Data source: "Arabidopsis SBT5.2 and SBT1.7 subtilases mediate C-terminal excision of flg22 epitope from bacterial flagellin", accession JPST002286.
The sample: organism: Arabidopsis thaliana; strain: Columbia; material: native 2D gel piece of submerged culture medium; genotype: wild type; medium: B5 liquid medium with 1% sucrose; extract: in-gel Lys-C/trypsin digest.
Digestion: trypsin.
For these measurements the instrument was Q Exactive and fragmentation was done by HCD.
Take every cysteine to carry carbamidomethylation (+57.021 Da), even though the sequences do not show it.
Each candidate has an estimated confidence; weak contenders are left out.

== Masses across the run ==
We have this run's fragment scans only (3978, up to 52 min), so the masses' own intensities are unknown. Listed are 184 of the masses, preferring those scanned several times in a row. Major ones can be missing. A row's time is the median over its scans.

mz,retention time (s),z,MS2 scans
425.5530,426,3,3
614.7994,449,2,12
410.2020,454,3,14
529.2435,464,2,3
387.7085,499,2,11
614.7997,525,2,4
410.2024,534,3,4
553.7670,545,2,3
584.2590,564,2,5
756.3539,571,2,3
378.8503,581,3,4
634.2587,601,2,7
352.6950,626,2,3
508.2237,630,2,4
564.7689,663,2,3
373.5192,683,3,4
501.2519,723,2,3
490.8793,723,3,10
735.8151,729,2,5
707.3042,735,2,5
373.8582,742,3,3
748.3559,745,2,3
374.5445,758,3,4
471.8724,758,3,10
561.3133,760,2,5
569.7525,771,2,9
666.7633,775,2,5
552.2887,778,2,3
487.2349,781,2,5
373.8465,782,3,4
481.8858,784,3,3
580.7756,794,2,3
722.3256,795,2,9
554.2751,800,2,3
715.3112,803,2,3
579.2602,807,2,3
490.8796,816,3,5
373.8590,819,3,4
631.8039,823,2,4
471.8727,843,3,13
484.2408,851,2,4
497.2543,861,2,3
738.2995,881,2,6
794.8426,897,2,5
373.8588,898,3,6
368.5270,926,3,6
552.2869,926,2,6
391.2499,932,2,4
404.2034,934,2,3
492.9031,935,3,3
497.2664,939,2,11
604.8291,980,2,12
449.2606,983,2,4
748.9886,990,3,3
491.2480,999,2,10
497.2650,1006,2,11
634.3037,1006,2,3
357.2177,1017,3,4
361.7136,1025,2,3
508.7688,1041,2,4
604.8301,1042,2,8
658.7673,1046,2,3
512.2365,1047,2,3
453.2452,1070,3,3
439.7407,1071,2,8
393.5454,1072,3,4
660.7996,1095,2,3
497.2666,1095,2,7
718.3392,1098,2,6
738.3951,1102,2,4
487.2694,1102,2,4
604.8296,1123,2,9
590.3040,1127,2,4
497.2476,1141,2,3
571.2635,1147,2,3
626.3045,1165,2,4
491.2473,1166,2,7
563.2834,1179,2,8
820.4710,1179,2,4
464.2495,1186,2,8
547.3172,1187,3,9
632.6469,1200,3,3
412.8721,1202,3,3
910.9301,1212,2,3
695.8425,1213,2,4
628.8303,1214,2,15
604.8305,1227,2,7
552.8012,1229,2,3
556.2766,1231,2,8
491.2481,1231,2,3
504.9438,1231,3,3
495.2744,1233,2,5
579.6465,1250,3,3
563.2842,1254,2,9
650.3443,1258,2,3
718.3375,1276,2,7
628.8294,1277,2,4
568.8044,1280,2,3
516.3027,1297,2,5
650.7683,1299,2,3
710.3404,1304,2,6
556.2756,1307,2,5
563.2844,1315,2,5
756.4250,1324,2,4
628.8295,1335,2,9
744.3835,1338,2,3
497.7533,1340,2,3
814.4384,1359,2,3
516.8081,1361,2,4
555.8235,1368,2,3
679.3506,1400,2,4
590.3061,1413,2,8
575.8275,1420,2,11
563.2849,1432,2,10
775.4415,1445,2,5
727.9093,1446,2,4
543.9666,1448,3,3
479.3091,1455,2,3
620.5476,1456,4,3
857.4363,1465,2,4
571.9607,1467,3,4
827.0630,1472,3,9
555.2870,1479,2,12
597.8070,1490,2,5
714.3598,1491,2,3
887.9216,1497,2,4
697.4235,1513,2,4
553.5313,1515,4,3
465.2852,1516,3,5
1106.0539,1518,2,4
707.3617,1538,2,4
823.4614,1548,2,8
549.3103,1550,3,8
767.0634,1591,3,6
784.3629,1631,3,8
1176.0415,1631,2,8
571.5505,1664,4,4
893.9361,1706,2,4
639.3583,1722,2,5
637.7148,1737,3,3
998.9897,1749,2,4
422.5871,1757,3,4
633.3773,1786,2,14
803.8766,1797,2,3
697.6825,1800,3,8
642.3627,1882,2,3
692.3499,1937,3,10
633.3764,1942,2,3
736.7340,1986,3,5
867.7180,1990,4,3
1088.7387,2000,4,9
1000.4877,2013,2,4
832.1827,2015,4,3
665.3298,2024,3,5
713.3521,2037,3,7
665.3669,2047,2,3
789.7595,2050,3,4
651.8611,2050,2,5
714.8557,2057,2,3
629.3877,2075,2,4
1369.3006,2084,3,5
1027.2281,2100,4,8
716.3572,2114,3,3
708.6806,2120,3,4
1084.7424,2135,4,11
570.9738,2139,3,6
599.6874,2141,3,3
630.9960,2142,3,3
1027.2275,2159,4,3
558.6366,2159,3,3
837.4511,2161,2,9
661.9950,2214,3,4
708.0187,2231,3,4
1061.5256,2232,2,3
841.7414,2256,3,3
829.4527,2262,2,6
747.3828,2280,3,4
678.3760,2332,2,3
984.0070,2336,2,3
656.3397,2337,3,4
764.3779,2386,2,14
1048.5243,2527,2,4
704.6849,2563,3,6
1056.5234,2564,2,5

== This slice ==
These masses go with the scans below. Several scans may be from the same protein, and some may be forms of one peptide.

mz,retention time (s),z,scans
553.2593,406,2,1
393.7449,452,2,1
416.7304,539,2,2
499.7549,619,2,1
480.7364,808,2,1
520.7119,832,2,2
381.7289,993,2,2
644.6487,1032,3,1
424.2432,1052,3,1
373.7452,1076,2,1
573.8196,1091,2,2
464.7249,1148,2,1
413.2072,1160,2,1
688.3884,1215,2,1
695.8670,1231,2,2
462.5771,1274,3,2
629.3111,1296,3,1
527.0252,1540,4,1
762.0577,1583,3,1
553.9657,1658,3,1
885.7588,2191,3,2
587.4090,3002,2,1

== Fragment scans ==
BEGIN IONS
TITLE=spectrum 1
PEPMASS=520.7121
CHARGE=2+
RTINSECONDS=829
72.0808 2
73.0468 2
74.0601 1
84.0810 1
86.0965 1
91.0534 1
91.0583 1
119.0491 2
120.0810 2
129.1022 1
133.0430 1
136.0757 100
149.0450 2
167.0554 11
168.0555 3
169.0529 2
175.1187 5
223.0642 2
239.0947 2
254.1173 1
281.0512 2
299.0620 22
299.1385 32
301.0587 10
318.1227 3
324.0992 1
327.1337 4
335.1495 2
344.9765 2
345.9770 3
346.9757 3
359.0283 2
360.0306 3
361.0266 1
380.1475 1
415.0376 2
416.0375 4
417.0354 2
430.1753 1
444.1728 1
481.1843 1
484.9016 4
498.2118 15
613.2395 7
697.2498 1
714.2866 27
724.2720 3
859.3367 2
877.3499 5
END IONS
Peak annotations: 175.1187 (y1 +R), 335.1495 (y2 +C), 498.2118 (y3 +Y), 613.2395 (y4 +D), 714.2866 (y5 +T), 877.3499 (y6 +Y), 327.1337 (b2 +YY), 318.1227 (y2-NH3), 481.1843 (y3-NH3), 859.3367 (y6-H2O), 430.1753 (y6-H2O^2+), 299.1385 (a2), 324.0992 (int YC), 380.1475 (int YTD), 74.0601 (immonium T), 133.0430 (immonium C(cam)), 136.0757 (immonium Y)
Suggested sequence: YYTDYCR
Confidence: 99%

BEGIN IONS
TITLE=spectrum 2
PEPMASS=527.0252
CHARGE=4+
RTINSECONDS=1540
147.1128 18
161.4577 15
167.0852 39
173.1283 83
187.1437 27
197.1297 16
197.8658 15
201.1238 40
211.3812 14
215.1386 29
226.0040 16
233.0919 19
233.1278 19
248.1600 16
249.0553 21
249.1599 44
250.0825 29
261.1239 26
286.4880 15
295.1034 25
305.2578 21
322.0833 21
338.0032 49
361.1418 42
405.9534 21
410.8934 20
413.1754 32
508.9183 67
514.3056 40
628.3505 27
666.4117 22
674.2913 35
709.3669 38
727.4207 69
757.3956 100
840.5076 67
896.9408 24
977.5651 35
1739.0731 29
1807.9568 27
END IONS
Peak annotations: 147.1128 (y1 +K), 514.3056 (y4 +PNR), 628.3505 (y5 +N), 727.4207 (y6 +V), 840.5076 (y7 +I), 977.5651 (y8 +H), 757.3956 (y12^2+), 201.1238 (b2 +LS), 173.1283 (a2), 674.2913 (int PYEFH)
Suggested sequence: LSLYDPYEFHIVNPNRK
Confidence: 99%

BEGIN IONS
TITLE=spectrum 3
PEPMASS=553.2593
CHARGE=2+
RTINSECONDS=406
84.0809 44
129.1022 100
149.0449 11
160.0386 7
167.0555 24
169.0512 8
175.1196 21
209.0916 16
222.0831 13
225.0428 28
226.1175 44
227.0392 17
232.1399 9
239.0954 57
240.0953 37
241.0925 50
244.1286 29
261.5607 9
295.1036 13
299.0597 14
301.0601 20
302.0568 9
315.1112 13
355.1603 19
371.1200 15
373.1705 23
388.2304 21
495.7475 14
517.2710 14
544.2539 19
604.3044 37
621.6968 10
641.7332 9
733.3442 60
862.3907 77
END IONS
Peak annotations: 175.1196 (y1 +R), 388.2304 (y4 +AAA), 517.2710 (y5 +E), 604.3044 (y6 +S), 733.3442 (y7 +E), 862.3907 (y8 +E), 495.7475 (y9^2+ +K), 244.1286 (b2 +DK), 373.1705 (b3 +E), 226.1175 (b2-H2O), 355.1603 (b3-H2O), 544.2539 (p-H2O^2+), 84.0809 (immonium K-NH3)
Suggested sequence: DKEESEAAAR
Confidence: 99%

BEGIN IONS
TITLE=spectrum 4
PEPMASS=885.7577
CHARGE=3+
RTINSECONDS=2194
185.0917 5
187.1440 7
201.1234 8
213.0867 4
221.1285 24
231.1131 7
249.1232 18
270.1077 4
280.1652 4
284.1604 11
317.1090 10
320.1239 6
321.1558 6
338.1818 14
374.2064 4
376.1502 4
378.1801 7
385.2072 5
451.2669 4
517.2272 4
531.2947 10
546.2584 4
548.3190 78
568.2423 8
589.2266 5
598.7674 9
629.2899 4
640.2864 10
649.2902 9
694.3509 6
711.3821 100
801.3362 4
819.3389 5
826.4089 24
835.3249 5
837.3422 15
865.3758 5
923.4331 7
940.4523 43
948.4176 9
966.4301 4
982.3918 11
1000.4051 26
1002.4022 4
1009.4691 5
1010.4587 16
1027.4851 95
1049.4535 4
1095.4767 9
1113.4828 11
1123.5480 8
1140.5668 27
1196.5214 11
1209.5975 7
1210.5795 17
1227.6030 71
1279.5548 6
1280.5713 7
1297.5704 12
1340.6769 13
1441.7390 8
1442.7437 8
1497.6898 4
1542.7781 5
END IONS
Peak annotations: 338.1818 (y2 +YR), 451.2669 (y3 +I), 548.3190 (y4 +P), 711.3821 (y5 +Y), 826.4089 (y6 +D), 940.4523 (y7 +N), 1027.4851 (y8 +S), 1140.5668 (y9 +L), 1227.6030 (y10 +S), 1340.6769 (y11 +I), 1441.7390 (y12 +T), 1542.7781 (y13 +T), 249.1232 (b2 +FT), 568.2423 (b5 +FGD), 837.3422 (b8 +GPD), 1000.4051 (b9 +Y), 1113.4828 (b10 +L), 321.1558 (y2-NH3), 531.2947 (y4-NH3), 694.3509 (y5-NH3), 923.4331 (y7-NH3), 1009.4691 (y8-H2O), 1010.4587 (y8-NH3), 1123.5480 (y9-NH3), 1209.5975 (y10-H2O), 1210.5795 (y10-NH3), 231.1131 (b2-H2O), 378.1801 (b3-H2O), 982.3918 (b9-H2O), 1095.4767 (b10-H2O), 1196.5214 (b11-H2O), 1297.5704 (b12-H2O), 1497.6898 (b14-H2O), 221.1285 (a2), 185.0917 (int PD-CO), 201.1234 (int IS), 213.0867 (int PD), 270.1077 (int DGP), 317.1090 (int SND), 320.1239 (int FGD), 374.2064 (int YPI), 376.1502 (int PDY), 1442.7437 (y12 isotope)
Suggested sequence: FTFGDGPDYLTTISLSNDYPIYR
Confidence: 99%

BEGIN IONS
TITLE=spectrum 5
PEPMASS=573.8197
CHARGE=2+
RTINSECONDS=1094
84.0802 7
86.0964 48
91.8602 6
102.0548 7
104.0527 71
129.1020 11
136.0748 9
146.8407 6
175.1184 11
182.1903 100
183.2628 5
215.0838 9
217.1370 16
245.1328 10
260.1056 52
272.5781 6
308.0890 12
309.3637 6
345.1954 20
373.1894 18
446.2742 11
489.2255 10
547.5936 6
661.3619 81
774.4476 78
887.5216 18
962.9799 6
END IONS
Peak annotations: 175.1184 (y1 +R), 446.2742 (y4 +ATV), 661.3619 (y6 +SQ), 774.4476 (y7 +I), 887.5216 (y8 +I), 260.1056 (b3 +AGM), 373.1894 (b4 +I), 345.1954 (a4), 217.1370 (int MI-CO), 245.1328 (int MI), 86.0964 (immonium L/I), 104.0527 (immonium M)
Suggested sequence: AGMIISQATVR
Confidence: 99%

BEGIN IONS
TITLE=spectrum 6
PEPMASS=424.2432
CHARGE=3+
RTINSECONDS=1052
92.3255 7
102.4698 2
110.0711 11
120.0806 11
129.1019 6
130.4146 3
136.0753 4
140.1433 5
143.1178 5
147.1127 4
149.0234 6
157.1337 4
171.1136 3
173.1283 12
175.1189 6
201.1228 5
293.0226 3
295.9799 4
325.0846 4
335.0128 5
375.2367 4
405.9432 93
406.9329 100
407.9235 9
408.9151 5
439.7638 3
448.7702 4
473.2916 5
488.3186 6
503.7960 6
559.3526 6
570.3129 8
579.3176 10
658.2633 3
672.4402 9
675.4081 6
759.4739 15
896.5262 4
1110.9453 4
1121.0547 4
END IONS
Peak annotations: 175.1189 (y1 +R), 375.2367 (y3 +LS), 488.3186 (y4 +I), 559.3526 (y5 +A), 672.4402 (y6 +L), 759.4739 (y7 +S), 896.5262 (y8 +H), 448.7702 (y8^2+), 579.3176 (y11^2+ +SSS), 201.1228 (b2 +IS), 439.7638 (y8-H2O^2+), 570.3129 (y11-H2O^2+), 173.1283 (a2), 110.0711 (immonium H)
Suggested sequence: ISSSHSLAILSR
Confidence: 99%

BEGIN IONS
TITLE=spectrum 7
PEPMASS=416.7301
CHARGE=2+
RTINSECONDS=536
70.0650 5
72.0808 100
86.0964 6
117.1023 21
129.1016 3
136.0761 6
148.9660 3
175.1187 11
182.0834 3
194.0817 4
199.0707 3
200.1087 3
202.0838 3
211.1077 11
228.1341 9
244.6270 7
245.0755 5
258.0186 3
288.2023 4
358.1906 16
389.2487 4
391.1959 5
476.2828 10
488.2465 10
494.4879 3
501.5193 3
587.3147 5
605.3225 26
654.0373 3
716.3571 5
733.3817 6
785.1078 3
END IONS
Peak annotations: 175.1187 (y1 +R), 288.2023 (y2 +L), 389.2487 (y3 +T), 476.2828 (y4 +S), 605.3225 (y5 +E), 733.3817 (y6 +Q), 228.1341 (b2 +VQ), 587.3147 (y5-H2O), 716.3571 (y6-NH3), 358.1906 (y6-H2O^2+), 211.1077 (b2-NH3), 72.0808 (immonium V), 86.0964 (immonium L/I)
Suggested sequence: VQESTLR
Confidence: 99%

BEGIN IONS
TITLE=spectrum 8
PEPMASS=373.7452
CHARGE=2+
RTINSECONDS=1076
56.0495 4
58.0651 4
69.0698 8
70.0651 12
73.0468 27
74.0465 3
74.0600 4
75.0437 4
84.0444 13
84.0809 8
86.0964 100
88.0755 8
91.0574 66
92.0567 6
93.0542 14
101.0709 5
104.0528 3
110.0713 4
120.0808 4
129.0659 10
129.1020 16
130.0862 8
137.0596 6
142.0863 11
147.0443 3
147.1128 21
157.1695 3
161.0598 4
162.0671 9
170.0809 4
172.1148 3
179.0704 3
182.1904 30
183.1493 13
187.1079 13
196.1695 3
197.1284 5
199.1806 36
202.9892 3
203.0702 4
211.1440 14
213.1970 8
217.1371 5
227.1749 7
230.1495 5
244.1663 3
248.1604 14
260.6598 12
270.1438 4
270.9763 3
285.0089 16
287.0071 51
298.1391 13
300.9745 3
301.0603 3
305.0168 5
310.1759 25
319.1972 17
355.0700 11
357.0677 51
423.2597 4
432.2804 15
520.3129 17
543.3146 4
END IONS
Peak annotations: no ion series assigned
Suggested sequence: unassigned

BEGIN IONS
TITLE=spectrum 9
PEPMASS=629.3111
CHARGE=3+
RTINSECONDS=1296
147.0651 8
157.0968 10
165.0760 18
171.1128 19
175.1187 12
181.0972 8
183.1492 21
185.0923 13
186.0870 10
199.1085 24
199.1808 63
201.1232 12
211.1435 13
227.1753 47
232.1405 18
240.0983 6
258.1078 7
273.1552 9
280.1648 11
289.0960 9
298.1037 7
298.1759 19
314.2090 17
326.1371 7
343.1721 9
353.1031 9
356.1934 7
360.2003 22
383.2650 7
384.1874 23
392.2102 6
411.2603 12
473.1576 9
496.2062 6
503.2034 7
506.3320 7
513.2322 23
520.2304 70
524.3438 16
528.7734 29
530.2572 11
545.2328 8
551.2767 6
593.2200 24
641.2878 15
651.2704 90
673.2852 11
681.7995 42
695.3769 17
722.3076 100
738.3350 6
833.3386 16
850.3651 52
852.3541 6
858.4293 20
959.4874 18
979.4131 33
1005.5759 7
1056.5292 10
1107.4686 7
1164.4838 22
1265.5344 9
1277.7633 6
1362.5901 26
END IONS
Peak annotations: 175.1187 (y1 +R), 232.1405 (y2 +G), 360.2003 (y3 +Q), 520.2304 (y4 +C), 651.2704 (y5 +M), 326.1371 (y5^2+), 722.3076 (y6 +A), 850.3651 (y7 +Q), 979.4131 (y8 +E), 1107.4686 (y9 +Q), 1164.4838 (y10 +G), 1265.5344 (y11 +T), 1362.5901 (y12 +P), 681.7995 (y12^2+), 738.3350 (y13^2+ +L), 227.1753 (b2 +IL), 314.2090 (b3 +S), 411.2603 (b4 +P), 524.3438 (b5 +L), 343.1721 (y3-NH3), 503.2034 (y4-NH3), 833.3386 (y7-NH3), 545.2328 (y9-H2O^2+), 673.2852 (y12-NH3^2+), 506.3320 (b5-H2O), 199.1808 (a2), 383.2650 (a4), 157.0968 (int SP-CO), 171.1128 (int PT-CO), 181.0972 (int PT-H2O), 183.1492 (int PL-CO), 185.0923 (int SP), 186.0870 (int GQ), 199.1085 (int PT), 211.1435 (int PL), 240.0983 (int QE-H2O), 258.1078 (int QE), 289.0960 (int CQ), 384.1874 (int PTGQ), 513.2322 (int PTGQE), 641.2878 (int PTGQEQ)
Suggested sequence: ILSPLPTGQEQAMCQGR
Confidence: 99%
Probable co-eluting peptide: ISPTYGFVSGTK [z=2] - 201.1232 (b2), 298.1759 (b3), 695.3769 (y7), 959.4874 (y9), 1056.5292 (y10)

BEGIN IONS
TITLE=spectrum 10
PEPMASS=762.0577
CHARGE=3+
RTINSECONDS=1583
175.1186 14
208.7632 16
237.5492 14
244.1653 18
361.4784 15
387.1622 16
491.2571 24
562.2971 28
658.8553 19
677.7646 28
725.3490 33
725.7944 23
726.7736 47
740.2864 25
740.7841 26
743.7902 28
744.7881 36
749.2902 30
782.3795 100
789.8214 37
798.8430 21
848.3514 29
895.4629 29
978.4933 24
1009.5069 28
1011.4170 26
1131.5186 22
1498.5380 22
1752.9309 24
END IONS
Peak annotations: no ion series assigned
Suggested sequence: unknown

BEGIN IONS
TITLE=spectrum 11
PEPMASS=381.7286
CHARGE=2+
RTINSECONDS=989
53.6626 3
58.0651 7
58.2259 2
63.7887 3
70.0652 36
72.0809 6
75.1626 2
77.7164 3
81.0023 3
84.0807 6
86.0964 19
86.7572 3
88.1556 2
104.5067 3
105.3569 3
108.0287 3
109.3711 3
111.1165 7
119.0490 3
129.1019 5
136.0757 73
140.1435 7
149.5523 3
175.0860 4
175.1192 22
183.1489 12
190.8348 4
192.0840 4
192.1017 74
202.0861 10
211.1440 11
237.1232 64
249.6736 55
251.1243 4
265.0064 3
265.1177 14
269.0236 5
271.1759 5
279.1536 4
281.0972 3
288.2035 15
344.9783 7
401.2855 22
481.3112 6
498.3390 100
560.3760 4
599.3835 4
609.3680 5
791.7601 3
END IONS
Peak annotations: no ion series assigned
Suggested sequence: none found

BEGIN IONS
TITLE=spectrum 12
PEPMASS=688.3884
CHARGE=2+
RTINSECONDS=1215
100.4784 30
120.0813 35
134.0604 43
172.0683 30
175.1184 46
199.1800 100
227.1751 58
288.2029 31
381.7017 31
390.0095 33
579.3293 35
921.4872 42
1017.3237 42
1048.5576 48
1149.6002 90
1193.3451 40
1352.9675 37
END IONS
Peak annotations: 175.1184 (y1 +R), 288.2029 (y2 +L), 579.3293 (y4 +QY), 1048.5576 (y9), 1149.6002 (y10 +T), 227.1751 (b2 +IL), 199.1800 (a2)
Suggested sequence: ILTGAQNVQYLR
Confidence: 90%

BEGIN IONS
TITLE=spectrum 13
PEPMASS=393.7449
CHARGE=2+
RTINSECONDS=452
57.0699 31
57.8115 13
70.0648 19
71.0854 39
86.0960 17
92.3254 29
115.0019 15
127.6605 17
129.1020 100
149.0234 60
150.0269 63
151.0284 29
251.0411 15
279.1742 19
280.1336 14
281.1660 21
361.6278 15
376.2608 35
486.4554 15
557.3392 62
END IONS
Peak annotations: 557.3392 (y5), 279.1742 (y5^2+), 70.0648 (immonium P), 86.0960 (immonium L/I)
Suggested sequence: KTTPALR
Confidence: 60%

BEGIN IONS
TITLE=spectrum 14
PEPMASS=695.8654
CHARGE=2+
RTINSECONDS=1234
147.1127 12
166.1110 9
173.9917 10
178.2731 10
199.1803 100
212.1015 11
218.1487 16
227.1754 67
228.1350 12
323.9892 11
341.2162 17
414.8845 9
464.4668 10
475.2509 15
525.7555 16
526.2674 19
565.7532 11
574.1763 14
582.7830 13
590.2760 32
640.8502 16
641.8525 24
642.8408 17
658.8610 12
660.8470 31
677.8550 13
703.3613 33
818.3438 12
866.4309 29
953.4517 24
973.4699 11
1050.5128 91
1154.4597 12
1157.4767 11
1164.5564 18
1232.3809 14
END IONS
Peak annotations: 147.1127 (y1 +K), 218.1487 (y2 +A), 475.2509 (y4 +QE), 590.2760 (y5 +D), 703.3613 (y6 +L), 866.4309 (y7 +Y), 953.4517 (y8 +S), 1050.5128 (y9 +P), 525.7555 (y9^2+), 1164.5564 (y10 +N), 582.7830 (y10^2+), 227.1754 (b2 +IL), 341.2162 (b3 +N), 199.1803 (a2), 212.1015 (int NP), 228.1350 (int LN)
Suggested sequence: ILNPSYLDQEAK
Confidence: 99%

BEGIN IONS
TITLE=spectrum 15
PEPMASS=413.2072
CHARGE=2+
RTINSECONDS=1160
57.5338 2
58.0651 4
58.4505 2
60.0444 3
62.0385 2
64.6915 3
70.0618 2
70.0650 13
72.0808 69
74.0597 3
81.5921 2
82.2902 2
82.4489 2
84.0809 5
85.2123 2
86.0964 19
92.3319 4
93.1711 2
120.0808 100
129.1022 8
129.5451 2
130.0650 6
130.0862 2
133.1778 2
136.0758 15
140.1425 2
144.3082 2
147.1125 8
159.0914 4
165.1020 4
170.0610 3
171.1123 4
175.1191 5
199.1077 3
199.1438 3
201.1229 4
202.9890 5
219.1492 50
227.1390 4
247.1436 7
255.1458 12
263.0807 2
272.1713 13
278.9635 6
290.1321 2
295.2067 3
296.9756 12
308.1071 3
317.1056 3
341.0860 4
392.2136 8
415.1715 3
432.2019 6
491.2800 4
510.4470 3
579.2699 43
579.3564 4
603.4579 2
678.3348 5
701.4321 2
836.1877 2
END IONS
Peak annotations: no ion series assigned
Suggested sequence: unknown

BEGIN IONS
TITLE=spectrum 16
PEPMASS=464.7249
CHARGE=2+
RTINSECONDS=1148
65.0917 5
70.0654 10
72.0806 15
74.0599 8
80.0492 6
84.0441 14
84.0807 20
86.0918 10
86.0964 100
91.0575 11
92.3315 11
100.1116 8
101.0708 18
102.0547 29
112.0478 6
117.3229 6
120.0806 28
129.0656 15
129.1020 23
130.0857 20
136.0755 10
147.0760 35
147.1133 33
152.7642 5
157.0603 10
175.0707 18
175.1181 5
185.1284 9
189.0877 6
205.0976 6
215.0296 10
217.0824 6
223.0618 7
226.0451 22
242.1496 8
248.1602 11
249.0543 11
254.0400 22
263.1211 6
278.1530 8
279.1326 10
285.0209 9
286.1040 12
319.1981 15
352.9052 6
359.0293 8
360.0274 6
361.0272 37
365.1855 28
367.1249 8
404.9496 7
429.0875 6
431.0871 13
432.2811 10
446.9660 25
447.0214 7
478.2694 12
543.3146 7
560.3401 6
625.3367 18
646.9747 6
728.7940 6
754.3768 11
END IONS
Peak annotations: 147.1133 (y1 +K), 278.1530 (y2 +M), 365.1855 (y3 +S), 478.2694 (y4 +L), 625.3367 (y5 +F), 754.3768 (y6 +E), 175.0707 (b2 +SS), 129.1020 (y1-H2O), 130.0857 (y1-NH3), 157.0603 (b2-H2O), 286.1040 (b3-H2O), 147.0760 (a2), 84.0441 (immonium E-H2O), 84.0807 (immonium K-NH3), 86.0964 (immonium L/I), 102.0547 (immonium E), 120.0806 (immonium F)
Suggested sequence: SSEFLSMK
Confidence: 99%

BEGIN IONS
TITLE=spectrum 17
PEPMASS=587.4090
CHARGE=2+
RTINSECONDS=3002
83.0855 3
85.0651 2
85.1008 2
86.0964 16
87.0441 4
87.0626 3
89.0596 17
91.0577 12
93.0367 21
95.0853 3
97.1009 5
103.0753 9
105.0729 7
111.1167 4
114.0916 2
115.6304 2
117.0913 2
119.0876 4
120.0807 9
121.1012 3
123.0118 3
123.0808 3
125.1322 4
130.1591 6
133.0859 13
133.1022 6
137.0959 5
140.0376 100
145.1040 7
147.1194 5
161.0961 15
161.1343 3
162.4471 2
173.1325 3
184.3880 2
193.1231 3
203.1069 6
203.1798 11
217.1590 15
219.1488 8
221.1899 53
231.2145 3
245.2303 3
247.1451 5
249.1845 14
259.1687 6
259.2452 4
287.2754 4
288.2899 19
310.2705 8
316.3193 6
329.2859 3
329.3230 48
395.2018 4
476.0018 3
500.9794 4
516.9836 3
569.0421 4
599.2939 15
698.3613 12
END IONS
Peak annotations: no ion series assigned
Suggested sequence: not identified

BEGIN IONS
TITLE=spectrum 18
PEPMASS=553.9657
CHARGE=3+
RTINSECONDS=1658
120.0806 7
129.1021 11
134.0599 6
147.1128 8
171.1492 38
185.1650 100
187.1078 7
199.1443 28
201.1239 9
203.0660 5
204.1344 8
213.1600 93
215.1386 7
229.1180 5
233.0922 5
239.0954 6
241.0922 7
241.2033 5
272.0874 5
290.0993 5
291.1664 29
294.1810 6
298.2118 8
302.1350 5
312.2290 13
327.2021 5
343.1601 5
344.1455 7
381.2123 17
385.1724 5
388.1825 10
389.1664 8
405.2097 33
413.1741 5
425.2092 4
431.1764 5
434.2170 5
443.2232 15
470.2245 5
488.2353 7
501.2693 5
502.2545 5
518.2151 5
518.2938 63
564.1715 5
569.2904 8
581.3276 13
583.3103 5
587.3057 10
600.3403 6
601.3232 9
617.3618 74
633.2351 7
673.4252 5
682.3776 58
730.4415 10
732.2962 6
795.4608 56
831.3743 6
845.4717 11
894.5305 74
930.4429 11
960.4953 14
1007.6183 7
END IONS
Peak annotations: 147.1128 (y1 +K), 204.1344 (y2 +G), 291.1664 (y3 +S), 405.2097 (y4 +N), 518.2938 (y5 +L), 617.3618 (y6 +V), 730.4415 (y7 +I), 845.4717 (y8 +D), 960.4953 (y9 +D), 199.1443 (b2 +VV), 298.2118 (b3 +V), 587.3057 (b6 +SDS), 930.4429 (b9 +LDD), 129.1021 (y1-H2O), 187.1078 (y2-NH3), 388.1825 (y4-NH3), 501.2693 (y5-NH3), 600.3403 (y6-NH3), 569.2904 (b6-H2O), 682.3776 (b7-H2O), 171.1492 (a2), 185.1650 (int IV-CO), 201.1239 (int SL), 203.0660 (int SD), 213.1600 (int IV), 229.1180 (int LD), 272.0874 (int SDS-H2O), 290.0993 (int SDS), 302.1350 (int VSD), 327.2021 (int VLN), 344.1455 (int LDD), 389.1664 (int VSDS), 431.1764 (int DSLD)
Suggested sequence: VVVSDSLDDIVLNSGK
Confidence: 99%

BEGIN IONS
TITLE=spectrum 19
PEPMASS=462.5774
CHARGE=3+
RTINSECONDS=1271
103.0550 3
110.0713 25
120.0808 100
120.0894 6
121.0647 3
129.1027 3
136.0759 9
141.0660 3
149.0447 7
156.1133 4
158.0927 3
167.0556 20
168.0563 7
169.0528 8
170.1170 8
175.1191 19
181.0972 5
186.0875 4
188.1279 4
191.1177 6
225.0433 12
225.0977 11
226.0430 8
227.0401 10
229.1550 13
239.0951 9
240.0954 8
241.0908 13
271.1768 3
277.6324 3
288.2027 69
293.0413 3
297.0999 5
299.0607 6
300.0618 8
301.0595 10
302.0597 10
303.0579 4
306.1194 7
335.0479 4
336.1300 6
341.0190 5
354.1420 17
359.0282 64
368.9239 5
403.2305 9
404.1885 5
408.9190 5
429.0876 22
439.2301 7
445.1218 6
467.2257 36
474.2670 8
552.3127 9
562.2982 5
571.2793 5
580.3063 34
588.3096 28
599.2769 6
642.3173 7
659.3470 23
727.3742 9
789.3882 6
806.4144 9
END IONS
Peak annotations: 175.1191 (y1 +R), 288.2027 (y2 +I), 403.2305 (y3 +D), 474.2670 (y4 +A), 588.3096 (y5 +N), 659.3470 (y6 +A), 806.4144 (y7 +F), 225.0977 (b2 +HS), 354.1420 (b3 +E), 467.2257 (b4 +I), 580.3063 (b5 +L), 727.3742 (b6 +F), 158.0927 (y1-NH3), 271.1768 (y2-NH3), 571.2793 (y5-NH3), 642.3173 (y6-NH3), 789.3882 (y7-NH3), 336.1300 (b3-H2O), 562.2982 (b5-H2O), 439.2301 (a4), 552.3127 (a5), 186.0875 (int AN), 110.0713 (immonium H), 120.0808 (immonium F)
Suggested sequence: HSEILFANADIR
Confidence: 99%

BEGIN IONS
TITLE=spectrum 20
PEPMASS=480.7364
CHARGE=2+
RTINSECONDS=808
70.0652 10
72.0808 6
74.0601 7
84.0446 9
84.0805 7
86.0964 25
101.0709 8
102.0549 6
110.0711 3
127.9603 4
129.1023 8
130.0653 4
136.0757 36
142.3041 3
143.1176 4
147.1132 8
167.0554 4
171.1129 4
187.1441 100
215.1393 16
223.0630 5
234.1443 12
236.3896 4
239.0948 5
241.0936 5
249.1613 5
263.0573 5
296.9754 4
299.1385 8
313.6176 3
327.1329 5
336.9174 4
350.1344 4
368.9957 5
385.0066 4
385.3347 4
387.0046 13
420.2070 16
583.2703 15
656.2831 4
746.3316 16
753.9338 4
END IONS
Peak annotations: 147.1132 (y1 +K), 234.1443 (y2 +S), 420.2070 (y4 +GE), 583.2703 (y5 +Y), 746.3316 (y6 +Y), 215.1393 (b2 +TL), 129.1023 (y1-H2O), 74.0601 (a1), 187.1441 (a2), 299.1385 (int YY-CO), 327.1329 (int YY), 350.1344 (int YGE), 84.0446 (immonium E-H2O), 84.0805 (immonium K-NH3), 86.0964 (immonium L/I), 102.0549 (immonium E), 136.0757 (immonium Y)
Suggested sequence: TLYYGESK
Confidence: 99%

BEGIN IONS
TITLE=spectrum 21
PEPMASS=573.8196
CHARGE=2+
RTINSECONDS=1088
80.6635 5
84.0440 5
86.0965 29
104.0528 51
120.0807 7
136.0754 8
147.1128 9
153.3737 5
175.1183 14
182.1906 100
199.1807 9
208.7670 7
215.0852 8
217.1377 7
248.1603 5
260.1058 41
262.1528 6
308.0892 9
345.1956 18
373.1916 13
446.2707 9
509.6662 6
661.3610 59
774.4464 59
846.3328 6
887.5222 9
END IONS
Same precursor as scan 5 and at about the same time. The peaks in common include scan 5's b3, b4, y1, y4, y6, y7 and y8.
Peak annotations: 175.1183 (y1 +R), 446.2707 (y4 +ATV), 661.3610 (y6 +SQ), 774.4464 (y7 +I), 887.5222 (y8 +I), 260.1058 (b3 +AGM), 373.1916 (b4 +I), 345.1956 (a4), 84.0440 (immonium Q-NH3), 86.0965 (immonium L/I), 104.0528 (immonium M)
Suggested sequence: AGMIISQATVR
Confidence: 99%

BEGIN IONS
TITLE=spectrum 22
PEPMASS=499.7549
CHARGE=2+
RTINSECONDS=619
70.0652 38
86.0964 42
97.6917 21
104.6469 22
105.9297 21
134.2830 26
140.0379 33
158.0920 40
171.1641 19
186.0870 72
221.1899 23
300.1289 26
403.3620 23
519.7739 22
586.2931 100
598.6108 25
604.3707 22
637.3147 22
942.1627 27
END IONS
Peak annotations: 586.2931 (y5), 186.0870 (b2 +NA), 300.1289 (b3 +N), 158.0920 (a2), 70.0652 (immonium P), 86.0964 (immonium L/I)
Suggested sequence: NANIPNAER
Confidence: 90%

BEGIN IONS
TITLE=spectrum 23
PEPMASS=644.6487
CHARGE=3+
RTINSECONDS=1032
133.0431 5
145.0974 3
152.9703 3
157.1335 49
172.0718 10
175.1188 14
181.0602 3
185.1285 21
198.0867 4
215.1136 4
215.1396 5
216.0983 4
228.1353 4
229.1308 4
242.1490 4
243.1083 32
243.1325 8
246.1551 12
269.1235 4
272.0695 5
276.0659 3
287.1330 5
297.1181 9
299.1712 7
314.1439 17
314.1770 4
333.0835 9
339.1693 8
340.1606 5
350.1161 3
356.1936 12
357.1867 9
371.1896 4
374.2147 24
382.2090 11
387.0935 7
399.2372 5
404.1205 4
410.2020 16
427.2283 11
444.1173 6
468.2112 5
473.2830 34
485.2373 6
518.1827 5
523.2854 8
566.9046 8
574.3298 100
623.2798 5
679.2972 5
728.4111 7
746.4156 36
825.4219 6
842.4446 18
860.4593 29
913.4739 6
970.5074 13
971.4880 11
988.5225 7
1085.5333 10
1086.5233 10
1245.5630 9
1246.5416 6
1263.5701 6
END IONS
Peak annotations: 175.1188 (y1 +R), 246.1551 (y2 +A), 374.2147 (y3 +Q), 473.2830 (y4 +V), 574.3298 (y5 +T), 746.4156 (y7 +TA), 860.4593 (y8 +N), 988.5225 (y10 +GA), 1263.5701 (y12 +CD), 185.1285 (b2 +AI), 299.1712 (b3 +N), 356.1936 (b4 +G), 427.2283 (b5 +A), 229.1308 (y2-NH3), 357.1867 (y3-NH3), 728.4111 (y7-H2O), 842.4446 (y8-H2O), 970.5074 (y10-H2O), 971.4880 (y10-NH3), 1085.5333 (y11-H2O), 1086.5233 (y11-NH3), 1245.5630 (y12-H2O), 1246.5416 (y12-NH3), 623.2798 (y12-H2O^2+), 339.1693 (b4-NH3), 410.2020 (b5-NH3), 523.2854 (b6-NH3), 157.1335 (a2), 399.2372 (a5), 172.0718 (int NG), 198.0867 (int NT-H2O), 215.1396 (int LE-CO), 216.0983 (int NT), 228.1353 (int IN), 242.1490 (int GAL), 243.1083 (int NGA), 243.1325 (int LE), 269.1235 (int ANT-H2O), 276.0659 (int CD), 287.1330 (int ANT), 333.0835 (int CDG), 371.1896 (int GALE), 404.1205 (int CDGA), 133.0431 (immonium C(cam))
Suggested sequence: AINGALECDGANTATVQAR
Confidence: 99%

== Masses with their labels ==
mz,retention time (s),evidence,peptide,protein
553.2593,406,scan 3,DKEESEAAAR,Late embryogenesis abundant (LEA) protein-like protein (A0A654GCX5)
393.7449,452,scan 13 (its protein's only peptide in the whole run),KTTPALR (uncertain),"Cullin N-terminal domain-containing protein (A0A5S9XIL6), if the peptide is right (rests on one peptide)"
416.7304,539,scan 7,VQESTLR,At1g78850
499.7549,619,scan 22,NANIPNAER,"glucan endo-1,3-beta-D-glucosidase (A0A654G246)"
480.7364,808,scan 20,TLYYGESK,PME51
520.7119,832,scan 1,YYTDYCR,EP3
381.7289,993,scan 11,unlabelled,-
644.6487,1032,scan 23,AINGALECDGANTATVQAR,EP3
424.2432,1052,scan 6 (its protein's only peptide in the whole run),ISSSHSLAILSR,At4g29360 (rests on one peptide)
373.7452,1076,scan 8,unlabelled,-
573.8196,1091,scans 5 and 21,AGMIISQATVR,CuAOgamma1 (or a close relative)
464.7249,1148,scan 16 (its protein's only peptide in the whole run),SSEFLSMK,Protein kinase domain-containing protein (A0A5S9XP20) (rests on one peptide)
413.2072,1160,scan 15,unlabelled,-
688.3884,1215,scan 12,ILTGAQNVQYLR,"glucan endo-1,3-beta-D-glucosidase (A0A654G246)"
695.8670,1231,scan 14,ILNPSYLDQEAK,At5g34940
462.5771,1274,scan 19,HSEILFANADIR,CuAOgamma1
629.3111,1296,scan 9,ILSPLPTGQEQAMCQGR,Late embryogenesis abundant (LEA) protein-like protein (A0A654GCX5)
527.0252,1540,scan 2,LSLYDPYEFHIVNPNRK,CuAOgamma1
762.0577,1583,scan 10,unlabelled,-
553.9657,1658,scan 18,VVVSDSLDDIVLNSGK,PDIL1-1
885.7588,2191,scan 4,FTFGDGPDYLTTISLSNDYPIYR,KTI7
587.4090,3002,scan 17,unlabelled,-

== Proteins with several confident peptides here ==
- Scans 1 and 23: 2 peptides of Endochitinase EP3 (EP3, Q9M2U5, Arabidopsis thaliana). These scans cover residues 234-252 and 255-261 of its 273 residues.
- Scans 2, 5, 19 and 21: 3 peptides of Amine oxidase [copper-containing] gamma 1 (CuAOgamma1, Q8H1H9, Arabidopsis thaliana). These scans cover residues 307-317, 412-423 and 557-573 of its 712 residues. 1 of the peptides could also come from a close relative.
- Scans 3 and 9: 2 peptides of Late embryogenesis abundant (LEA) protein-like protein (At5g60530, A0A654GCX5, Arabidopsis thaliana). These scans cover residues 128-137 and 140-156 of its 439 residues.
- Scans 12 and 22: 2 peptides of glucan endo-1,3-beta-D-glucosidase (AN1_LOCUS22605, A0A654G246, Arabidopsis thaliana). These scans cover residues 278-286 and 355-366 of its 488 residues.